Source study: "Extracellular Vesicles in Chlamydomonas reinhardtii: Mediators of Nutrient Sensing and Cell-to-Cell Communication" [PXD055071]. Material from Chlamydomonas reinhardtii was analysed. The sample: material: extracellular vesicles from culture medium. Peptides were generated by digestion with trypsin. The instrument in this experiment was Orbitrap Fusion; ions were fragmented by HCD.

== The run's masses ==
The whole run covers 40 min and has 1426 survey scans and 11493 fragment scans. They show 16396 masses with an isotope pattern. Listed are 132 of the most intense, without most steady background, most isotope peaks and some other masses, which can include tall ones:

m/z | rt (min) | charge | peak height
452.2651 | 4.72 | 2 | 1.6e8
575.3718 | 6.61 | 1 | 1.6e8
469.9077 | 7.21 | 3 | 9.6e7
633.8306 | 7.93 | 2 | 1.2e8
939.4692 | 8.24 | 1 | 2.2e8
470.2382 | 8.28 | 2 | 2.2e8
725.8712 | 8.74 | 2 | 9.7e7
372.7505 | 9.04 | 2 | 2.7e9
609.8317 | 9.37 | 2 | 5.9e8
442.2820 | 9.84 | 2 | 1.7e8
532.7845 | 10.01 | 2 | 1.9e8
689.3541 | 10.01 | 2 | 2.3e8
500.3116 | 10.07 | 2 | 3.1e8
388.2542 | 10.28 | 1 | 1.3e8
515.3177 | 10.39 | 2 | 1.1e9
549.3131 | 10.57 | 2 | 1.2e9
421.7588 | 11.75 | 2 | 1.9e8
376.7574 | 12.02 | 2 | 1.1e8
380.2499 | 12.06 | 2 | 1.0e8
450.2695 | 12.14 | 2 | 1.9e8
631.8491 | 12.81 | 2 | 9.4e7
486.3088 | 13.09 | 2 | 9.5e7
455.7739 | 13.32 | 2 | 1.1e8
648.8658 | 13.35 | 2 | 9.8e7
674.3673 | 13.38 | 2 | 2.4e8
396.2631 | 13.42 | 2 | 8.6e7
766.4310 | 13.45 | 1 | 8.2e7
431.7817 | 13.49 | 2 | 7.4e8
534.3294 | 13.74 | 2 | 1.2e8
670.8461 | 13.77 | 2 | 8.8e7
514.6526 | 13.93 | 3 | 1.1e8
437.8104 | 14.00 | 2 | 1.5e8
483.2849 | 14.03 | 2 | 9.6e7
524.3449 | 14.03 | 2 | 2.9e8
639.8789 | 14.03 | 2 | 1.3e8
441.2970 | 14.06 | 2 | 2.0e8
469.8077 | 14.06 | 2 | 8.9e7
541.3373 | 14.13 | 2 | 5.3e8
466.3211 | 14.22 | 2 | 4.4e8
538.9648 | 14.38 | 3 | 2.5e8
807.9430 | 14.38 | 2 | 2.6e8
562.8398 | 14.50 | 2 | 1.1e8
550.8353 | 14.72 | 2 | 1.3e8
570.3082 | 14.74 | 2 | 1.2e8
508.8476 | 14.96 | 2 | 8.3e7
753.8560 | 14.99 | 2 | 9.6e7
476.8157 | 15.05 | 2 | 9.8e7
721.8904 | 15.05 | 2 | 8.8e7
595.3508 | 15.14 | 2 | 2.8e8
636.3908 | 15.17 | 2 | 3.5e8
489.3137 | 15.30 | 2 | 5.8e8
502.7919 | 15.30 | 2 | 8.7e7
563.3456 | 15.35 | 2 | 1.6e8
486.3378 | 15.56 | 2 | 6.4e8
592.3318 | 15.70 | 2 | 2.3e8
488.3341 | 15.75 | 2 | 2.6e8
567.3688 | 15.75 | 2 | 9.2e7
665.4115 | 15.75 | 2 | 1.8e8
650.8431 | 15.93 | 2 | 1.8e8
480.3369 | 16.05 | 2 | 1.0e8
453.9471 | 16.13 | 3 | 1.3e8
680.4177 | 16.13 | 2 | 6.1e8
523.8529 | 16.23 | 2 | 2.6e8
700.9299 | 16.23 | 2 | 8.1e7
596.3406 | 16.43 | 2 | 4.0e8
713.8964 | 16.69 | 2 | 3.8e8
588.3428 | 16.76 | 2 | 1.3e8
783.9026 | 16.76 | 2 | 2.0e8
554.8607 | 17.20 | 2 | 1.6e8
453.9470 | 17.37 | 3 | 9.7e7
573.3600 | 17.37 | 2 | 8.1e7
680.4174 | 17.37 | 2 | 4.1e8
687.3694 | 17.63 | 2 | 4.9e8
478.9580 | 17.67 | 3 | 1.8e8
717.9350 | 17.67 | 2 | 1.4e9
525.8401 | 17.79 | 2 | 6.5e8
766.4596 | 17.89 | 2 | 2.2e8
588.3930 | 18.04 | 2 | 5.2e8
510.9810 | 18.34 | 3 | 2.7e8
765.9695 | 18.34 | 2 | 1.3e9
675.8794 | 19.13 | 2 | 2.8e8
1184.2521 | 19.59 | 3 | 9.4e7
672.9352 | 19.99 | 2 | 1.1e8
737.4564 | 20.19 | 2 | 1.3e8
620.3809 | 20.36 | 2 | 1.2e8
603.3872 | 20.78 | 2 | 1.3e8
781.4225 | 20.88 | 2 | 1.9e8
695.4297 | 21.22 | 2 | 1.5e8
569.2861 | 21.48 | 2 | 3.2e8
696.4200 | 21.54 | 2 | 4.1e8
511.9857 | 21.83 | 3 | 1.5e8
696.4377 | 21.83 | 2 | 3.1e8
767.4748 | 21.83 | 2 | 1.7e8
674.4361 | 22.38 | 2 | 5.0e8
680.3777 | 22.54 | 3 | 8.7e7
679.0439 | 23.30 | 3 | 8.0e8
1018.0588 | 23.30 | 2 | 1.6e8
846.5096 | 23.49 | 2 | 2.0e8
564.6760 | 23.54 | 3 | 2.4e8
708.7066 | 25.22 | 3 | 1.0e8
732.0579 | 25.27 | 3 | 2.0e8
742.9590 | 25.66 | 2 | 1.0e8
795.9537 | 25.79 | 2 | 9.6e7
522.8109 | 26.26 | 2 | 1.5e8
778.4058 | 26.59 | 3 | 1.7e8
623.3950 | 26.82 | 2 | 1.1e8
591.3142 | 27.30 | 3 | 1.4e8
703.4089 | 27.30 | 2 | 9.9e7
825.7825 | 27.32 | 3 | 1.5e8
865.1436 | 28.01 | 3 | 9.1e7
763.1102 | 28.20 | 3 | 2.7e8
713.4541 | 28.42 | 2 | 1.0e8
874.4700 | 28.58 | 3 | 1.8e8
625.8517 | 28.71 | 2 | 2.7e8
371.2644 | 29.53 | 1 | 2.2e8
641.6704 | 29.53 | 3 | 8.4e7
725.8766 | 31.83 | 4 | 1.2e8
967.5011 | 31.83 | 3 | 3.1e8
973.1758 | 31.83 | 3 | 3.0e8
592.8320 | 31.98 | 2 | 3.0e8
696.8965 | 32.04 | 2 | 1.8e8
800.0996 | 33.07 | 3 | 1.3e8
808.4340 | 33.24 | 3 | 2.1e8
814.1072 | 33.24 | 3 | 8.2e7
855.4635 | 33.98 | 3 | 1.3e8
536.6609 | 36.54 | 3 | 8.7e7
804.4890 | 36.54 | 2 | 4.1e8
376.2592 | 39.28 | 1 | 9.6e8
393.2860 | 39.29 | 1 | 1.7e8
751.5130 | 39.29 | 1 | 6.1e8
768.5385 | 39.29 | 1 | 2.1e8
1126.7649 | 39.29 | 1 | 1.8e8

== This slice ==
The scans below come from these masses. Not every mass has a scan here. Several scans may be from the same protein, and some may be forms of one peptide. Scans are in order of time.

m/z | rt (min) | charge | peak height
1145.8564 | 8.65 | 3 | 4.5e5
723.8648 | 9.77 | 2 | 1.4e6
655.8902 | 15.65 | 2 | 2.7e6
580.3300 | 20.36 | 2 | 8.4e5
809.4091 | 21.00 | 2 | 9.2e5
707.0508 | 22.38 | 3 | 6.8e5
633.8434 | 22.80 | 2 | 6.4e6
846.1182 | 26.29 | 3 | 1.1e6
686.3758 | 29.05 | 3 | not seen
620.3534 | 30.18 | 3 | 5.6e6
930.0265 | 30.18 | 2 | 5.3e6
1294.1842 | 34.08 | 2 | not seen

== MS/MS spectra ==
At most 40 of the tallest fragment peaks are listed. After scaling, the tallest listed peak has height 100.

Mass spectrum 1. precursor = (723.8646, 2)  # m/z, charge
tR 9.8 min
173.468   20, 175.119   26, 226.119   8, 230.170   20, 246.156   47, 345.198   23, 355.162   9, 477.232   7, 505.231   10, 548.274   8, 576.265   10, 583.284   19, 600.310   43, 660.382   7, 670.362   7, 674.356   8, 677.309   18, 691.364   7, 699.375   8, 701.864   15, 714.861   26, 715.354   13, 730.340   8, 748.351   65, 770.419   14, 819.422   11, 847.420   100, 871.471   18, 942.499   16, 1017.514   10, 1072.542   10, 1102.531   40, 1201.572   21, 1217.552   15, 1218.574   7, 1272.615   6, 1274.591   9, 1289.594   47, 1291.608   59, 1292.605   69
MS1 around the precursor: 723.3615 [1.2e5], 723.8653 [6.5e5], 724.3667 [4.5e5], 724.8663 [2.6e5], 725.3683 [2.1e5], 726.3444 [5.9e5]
Proposed sequence: (tmt)-DC(cam)ATAVPGAEAR (very strong)
Protein: Peptidase M43 pregnancy-associated plasma-A domain-containing protein (CHLRE_14g631350v5, A0A2K3CYS6)
Assignments: 175.119: y1; 246.156: y2; 600.310: y6; 699.375: y7; 770.419: y8; 871.471: y9; 942.499: y10; 1102.531: y11; 345.198: b1; 505.231: b2; 576.265: b3; 677.309: b4; 748.351: b5; 847.420: b6; 1072.542: b9; 1201.572: b10; 1272.615: b11; 583.284: y6-17; 730.340: b5-18; 477.232: a2; 548.274: a3; 819.422: a6; 714.861: precursor-18(2+); 715.354: precursor-17(2+); 226.119: internal-PGA; 355.162: internal-PGAE; 230.170: cleaved tag

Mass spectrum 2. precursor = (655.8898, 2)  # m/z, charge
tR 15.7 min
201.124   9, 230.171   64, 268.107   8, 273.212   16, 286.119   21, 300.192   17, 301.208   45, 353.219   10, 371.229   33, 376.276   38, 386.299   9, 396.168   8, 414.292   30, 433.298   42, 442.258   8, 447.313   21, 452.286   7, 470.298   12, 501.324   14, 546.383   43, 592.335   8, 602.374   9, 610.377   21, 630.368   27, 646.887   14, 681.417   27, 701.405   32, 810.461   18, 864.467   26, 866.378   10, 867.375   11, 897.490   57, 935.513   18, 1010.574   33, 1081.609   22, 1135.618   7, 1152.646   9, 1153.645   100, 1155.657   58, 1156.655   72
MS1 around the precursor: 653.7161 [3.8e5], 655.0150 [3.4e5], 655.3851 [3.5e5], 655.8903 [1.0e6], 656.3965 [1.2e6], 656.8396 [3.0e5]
Proposed sequence: (tmt)-AISEAYAK(tmt) (very strong)
Protein: NADH dehydrogenase [ubiquinone] flavoprotein 1, mitochondrial (CHLRE_10g422600v5, A8ICJ1)
Assignments: 376.276: y1; 447.313: y2; 610.377: y3; 681.417: y4; 810.461: y5; 897.490: y6; 1010.574: y7; 301.208: b1; 414.292: b2; 501.324: b3; 630.368: b4; 701.405: b5; 864.467: b6; 935.513: b7; 273.212: a1; 386.299: a2; 602.374: a4; 646.887: precursor-18(2+); 201.124: internal-IS; 230.171: cleaved tag

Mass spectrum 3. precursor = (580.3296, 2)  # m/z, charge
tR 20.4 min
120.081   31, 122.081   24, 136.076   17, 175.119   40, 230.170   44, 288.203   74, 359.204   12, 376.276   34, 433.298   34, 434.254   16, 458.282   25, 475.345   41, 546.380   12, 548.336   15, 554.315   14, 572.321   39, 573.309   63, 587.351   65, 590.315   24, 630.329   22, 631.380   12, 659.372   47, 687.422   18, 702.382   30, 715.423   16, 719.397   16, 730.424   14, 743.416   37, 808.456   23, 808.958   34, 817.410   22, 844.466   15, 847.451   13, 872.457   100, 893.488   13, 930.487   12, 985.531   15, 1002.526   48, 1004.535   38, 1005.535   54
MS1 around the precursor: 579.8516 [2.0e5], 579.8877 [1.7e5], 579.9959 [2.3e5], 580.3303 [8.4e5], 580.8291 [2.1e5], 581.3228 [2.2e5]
Proposed sequence: (tmt)-IDDGLELR (very strong)
Protein: TATA-binding protein interacting (TIP20) domain-containing protein (CHLRE_03g177053v5, A0A2K3DXH4)
Assignments: 175.119: y1; 288.203: y2; 587.351: y5; 702.382: y6; 817.410: y7; 458.282: b2; 573.309: b3; 630.329: b4; 743.416: b5; 872.457: b6; 715.423: a5; 844.466: a6; 230.170: cleaved tag

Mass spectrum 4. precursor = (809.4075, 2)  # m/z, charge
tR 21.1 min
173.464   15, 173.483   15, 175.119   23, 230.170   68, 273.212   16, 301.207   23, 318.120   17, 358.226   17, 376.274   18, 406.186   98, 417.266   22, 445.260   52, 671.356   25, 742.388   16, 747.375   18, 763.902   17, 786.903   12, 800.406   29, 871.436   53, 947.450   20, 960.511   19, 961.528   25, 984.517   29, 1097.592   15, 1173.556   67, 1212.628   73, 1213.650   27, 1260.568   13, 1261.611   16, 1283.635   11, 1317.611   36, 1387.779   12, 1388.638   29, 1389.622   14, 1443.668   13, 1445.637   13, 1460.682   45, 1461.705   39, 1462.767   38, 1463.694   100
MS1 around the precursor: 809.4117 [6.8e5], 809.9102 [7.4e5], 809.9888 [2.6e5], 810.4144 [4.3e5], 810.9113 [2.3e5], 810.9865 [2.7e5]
Proposed sequence: (tmt)-AGSPEAELLDAC(cam)R (very strong)
Protein: coproporphyrinogen oxidase (Cpx1, Q9S7V1)
Assignments: 175.119: y1; 406.186: y3; 747.375: y6; 947.450: y8; 1173.556: y10; 1260.568: y11; 1317.611: y12; 301.207: b1; 358.226: b2; 445.260: b3; 671.356: b5; 742.388: b6; 871.436: b7; 984.517: b8; 1097.592: b9; 1212.628: b10; 318.120: y2-17; 273.212: a1; 417.266: a3; 800.406: precursor-18(2+); 230.170: cleaved tag

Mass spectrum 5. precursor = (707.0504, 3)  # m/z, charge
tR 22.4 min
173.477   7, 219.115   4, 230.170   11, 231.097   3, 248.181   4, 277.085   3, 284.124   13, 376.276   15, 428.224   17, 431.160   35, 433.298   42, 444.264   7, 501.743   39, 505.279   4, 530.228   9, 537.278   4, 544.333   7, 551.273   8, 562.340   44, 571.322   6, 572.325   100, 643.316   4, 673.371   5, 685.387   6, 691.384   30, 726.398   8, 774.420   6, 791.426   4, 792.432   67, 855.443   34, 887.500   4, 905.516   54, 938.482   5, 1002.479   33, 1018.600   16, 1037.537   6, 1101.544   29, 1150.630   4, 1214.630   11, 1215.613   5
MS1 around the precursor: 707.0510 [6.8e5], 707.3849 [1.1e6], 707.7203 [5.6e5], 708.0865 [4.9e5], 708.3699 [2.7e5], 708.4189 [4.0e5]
Proposed sequence: (tmt)-DVQPGEM(ox)VIITEEGK(tmt) (very strong)
Protein: amidophosphoribosyltransferase (CHLRE_05g234638v5, A0A2K3DSL4)
Assignments: 376.276: y1; 433.298: y2; 562.340: y3; 691.384: y4; 792.432: y5; 905.516: y6; 1018.600: y7; 774.420: y12(2+); 444.264: b2; 572.325: b3; 726.398: b5; 855.443: b6; 1002.479: b7; 1101.544: b8; 1214.630: b9; 673.371: y4-18; 887.500: y6-18; 938.482: b7-64; 1150.630: b9-64; 544.333: a3; 231.097: internal-TE; 277.085: internal-EM(ox); 284.124: internal-PGE; 431.160: internal-PGEM(ox); 530.228: internal-PGEM(ox)V; 643.316: internal-PGEM(ox)VI; 230.170: cleaved tag

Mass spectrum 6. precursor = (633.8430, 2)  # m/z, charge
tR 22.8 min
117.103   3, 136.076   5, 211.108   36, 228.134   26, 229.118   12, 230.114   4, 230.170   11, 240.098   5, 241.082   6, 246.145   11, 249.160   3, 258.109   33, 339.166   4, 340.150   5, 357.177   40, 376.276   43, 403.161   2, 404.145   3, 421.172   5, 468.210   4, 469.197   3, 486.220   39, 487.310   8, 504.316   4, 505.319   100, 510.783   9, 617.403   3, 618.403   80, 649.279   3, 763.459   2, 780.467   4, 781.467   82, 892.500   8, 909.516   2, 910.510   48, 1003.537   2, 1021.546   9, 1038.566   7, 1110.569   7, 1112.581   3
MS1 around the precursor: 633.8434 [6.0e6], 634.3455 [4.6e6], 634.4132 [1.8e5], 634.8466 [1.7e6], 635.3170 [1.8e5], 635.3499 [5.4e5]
Proposed sequence: (ac)-SVQEYIEK(tmt) (very strong)
Protein: phosphopyruvate hydratase (CHLRE_12g513200v5, A8JH98)
Assignments: 376.276: y1; 505.319: y2; 618.403: y3; 781.467: y4; 910.510: y5; 1038.566: y6; 229.118: b2; 357.177: b3; 486.220: b4; 649.279: b5; 487.310: y2-18; 763.459: y4-18; 892.500: y5-18; 1021.546: y6-17; 510.783: y6-18(2+); 211.108: b2-18; 339.166: b3-18; 340.150: b3-17; 468.210: b4-18; 469.197: b4-17; 228.134: internal-VQ; 230.114: internal-QE-28; 240.098: internal-QE-18; 258.109: internal-QE; 403.161: internal-QEY-18; 421.172: internal-QEY; 136.076: imm Y; 230.170: cleaved tag

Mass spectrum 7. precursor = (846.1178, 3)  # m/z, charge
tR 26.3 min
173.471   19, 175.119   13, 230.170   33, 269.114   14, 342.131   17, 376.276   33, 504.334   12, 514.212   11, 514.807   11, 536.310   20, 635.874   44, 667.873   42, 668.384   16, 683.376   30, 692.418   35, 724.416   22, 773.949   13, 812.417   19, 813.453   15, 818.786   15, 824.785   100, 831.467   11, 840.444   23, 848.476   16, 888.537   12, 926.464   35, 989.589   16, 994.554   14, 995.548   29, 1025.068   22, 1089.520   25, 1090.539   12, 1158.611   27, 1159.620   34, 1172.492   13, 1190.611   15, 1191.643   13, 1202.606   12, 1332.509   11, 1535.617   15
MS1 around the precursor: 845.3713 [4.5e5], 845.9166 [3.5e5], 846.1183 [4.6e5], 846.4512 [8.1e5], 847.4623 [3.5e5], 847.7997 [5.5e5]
Proposed sequence: (tmt)-TK(tmt)EQM(ox)LELYNEFC(cam)K(tmt) (very strong)
Protein: phosphopyruvate hydratase (CHLRE_12g513200v5, A8JH98)
Assignments: 376.276: y1; 536.310: y2; 683.376: y3; 812.417: y4; 926.464: y5; 1089.520: y6; 1202.606: y7; 667.873: b7(2+); 724.416: b8(2+); 824.785: precursor-64(3+); 840.444: precursor-17(3+); 230.170: cleaved tag

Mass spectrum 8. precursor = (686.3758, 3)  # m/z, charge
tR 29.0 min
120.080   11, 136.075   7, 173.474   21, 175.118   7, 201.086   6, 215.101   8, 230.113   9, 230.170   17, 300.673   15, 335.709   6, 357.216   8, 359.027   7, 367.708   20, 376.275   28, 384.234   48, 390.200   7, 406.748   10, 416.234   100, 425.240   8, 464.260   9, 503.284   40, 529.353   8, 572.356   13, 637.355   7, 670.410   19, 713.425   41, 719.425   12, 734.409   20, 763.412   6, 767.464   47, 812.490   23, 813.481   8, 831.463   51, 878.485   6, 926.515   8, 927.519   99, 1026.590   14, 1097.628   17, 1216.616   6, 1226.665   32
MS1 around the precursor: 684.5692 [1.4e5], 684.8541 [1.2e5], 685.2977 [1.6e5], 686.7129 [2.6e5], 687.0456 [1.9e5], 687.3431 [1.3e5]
Proposed sequence: (tmt)-C(cam)LPLVDVAEPPNM(ox)K(tmt) (very strong)
Protein: Golgi apparatus protein 1 (CHLRE_12g503500v5, A0A2K3D338)
Assignments: 376.275: y1; 637.355: y3; 734.409: y4; 367.708: y4(2+); 831.463: y5; 416.234: y5(2+); 390.200: b1; 503.284: b2; 713.425: b4; 812.490: b5; 927.519: b6; 1026.590: b7; 1097.628: b8; 1226.665: b9; 670.410: y4-64; 335.709: y4-64(2+); 767.464: y5-64; 384.234: y5-64(2+); 201.086: internal-AE; 425.240: internal-PLVD; 230.170: cleaved tag

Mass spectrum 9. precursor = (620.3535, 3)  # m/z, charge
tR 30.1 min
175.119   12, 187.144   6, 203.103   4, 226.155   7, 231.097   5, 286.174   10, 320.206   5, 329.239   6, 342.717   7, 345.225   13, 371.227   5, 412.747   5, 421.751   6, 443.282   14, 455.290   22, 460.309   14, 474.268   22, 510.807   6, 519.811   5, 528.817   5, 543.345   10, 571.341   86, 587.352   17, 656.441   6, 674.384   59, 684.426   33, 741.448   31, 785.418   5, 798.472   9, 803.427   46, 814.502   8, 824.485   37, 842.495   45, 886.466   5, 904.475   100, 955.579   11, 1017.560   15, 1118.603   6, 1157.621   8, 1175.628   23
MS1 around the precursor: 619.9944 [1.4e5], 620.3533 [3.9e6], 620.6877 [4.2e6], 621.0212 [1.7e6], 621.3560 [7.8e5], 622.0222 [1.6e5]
Proposed sequence: (tmt)-VNQIGTITESIEAVR (very strong)
Protein: phosphopyruvate hydratase (CHLRE_12g513200v5, A8JH98)
Assignments: 175.119: y1; 345.225: y3; 474.268: y4; 587.352: y5; 674.384: y6; 803.427: y7; 904.475: y8; 1017.560: y9; 1118.603: y10; 1175.628: y11; 329.239: b1; 443.282: b2; 571.341: b3; 684.426: b4; 741.448: b5; 842.495: b6; 955.579: b7; 785.418: y7-18; 886.466: y8-18; 1157.621: y11-18; 824.485: b6-18; 543.345: a3; 814.502: a6; 203.103: internal-TE-28; 231.097: internal-TE

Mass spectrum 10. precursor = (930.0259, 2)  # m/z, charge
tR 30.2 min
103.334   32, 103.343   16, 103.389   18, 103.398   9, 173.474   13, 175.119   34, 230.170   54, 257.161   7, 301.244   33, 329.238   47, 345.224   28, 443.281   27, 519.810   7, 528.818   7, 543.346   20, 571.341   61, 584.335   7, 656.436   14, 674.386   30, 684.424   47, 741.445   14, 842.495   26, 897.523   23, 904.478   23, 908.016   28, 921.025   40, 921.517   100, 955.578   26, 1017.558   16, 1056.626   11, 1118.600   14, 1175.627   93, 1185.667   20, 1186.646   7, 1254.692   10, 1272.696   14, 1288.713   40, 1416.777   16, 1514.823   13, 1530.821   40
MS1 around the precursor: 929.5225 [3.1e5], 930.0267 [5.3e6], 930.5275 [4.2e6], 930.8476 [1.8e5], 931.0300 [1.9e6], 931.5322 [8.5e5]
Same neutral mass as scan 9, in a different charge state and at about the same time. The peaks in common include scan 9's b7, y1, y3, y6, y8, y9, y10 and y11.
Proposed sequence: (tmt)-VNQIGTITESIEAVR (very strong)
Protein: phosphopyruvate hydratase (CHLRE_12g513200v5, A8JH98)
Assignments: 175.119: y1; 345.224: y3; 674.386: y6; 904.478: y8; 1017.558: y9; 1118.600: y10; 1175.627: y11; 1288.713: y12; 1416.777: y13; 1530.821: y14; 329.238: b1; 443.281: b2; 571.341: b3; 684.424: b4; 741.445: b5; 842.495: b6; 955.578: b7; 1056.626: b8; 1185.667: b9; 1272.696: b10; 1514.823: b12; 257.161: y2-17; 1254.692: b10-18; 301.244: a1; 543.346: a3; 921.025: precursor-18(2+); 921.517: precursor-17(2+); 230.170: cleaved tag

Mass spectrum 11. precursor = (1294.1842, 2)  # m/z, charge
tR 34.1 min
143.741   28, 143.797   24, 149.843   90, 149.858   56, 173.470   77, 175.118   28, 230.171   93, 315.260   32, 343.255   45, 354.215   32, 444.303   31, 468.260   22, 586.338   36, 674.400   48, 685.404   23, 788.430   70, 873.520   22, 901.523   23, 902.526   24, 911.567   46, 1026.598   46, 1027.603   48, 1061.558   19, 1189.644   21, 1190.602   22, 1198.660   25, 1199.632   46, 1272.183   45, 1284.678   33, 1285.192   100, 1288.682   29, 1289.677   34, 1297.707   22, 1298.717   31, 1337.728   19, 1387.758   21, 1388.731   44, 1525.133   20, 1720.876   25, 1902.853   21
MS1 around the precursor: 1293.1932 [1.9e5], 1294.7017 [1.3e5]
Proposed sequence: (tmt)-LTTENIC(cam)Q(deam)VVGDDILVTNPVR isolated at M+1 (strong)
Protein: phosphopyruvate hydratase (CHLRE_12g513200v5, A8JH98)
Assignments: 175.118: y1; 586.338: y5; 685.404: y6; 911.567: y8; 1026.598: y9; 1198.660: y11; 1297.707: y12; 343.255: b1; 444.303: b2; 674.400: b4; 788.430: b5; 901.523: b6; 1061.558: b7; 1190.602: b8; 1289.677: b9; 1388.731: b10; 354.215: y3-17; 468.260: y4-17; 315.260: a1; 1284.678: precursor-18(2+); 1285.192: precursor-17(2+); 230.171: cleaved tag; 902.526: b6 isotope; 1027.603: y9 isotope; 1298.717: y12 isotope

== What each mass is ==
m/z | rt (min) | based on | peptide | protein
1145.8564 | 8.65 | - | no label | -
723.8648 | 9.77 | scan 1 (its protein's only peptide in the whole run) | (tmt)-DC(cam)ATAVPGAEAR | Peptidase M43 pregnancy-associated plasma-A domain-containing protein (A0A2K3CYS6) (rests on one peptide)
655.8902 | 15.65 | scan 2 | (tmt)-AISEAYAK(tmt) | NADH dehydrogenase [ubiquinone] flavoprotein 1, mitochondrial (A8ICJ1)
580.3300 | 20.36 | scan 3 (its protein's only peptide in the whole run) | (tmt)-IDDGLELR | TATA-binding protein interacting (TIP20) domain-containing protein (A0A2K3DXH4) (rests on one peptide)
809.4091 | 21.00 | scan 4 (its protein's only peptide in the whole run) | (tmt)-AGSPEAELLDAC(cam)R | Cpx1 (rests on one peptide)
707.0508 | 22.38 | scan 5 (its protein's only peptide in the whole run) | (tmt)-DVQPGEM(ox)VIITEEGK(tmt) | amidophosphoribosyltransferase (A0A2K3DSL4) (rests on one peptide)
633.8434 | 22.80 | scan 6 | (ac)-SVQEYIEK(tmt) | phosphopyruvate hydratase (A8JH98)
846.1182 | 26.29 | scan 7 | (tmt)-TK(tmt)EQM(ox)LELYNEFC(cam)K(tmt) | phosphopyruvate hydratase (A8JH98)
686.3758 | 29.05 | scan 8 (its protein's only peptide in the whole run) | (tmt)-C(cam)LPLVDVAEPPNM(ox)K(tmt) | Golgi apparatus protein 1 (A0A2K3D338) (rests on one peptide)
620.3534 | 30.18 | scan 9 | (tmt)-VNQIGTITESIEAVR | phosphopyruvate hydratase (A8JH98)
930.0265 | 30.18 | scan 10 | (tmt)-VNQIGTITESIEAVR | phosphopyruvate hydratase (A8JH98)
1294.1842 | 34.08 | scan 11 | (tmt)-LTTENIC(cam)Q(deam)VVGDDILVTNPVR isolated at M+1 | phosphopyruvate hydratase (A8JH98)

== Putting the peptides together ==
- Scans 6, 7, 9, 10 and 11: 4 peptides of phosphopyruvate hydratase (CHLRE_12g513200v5, A8JH98). These scans cover residues 2-9, 316-329, 351-371 and 388-402 of its 477 residues.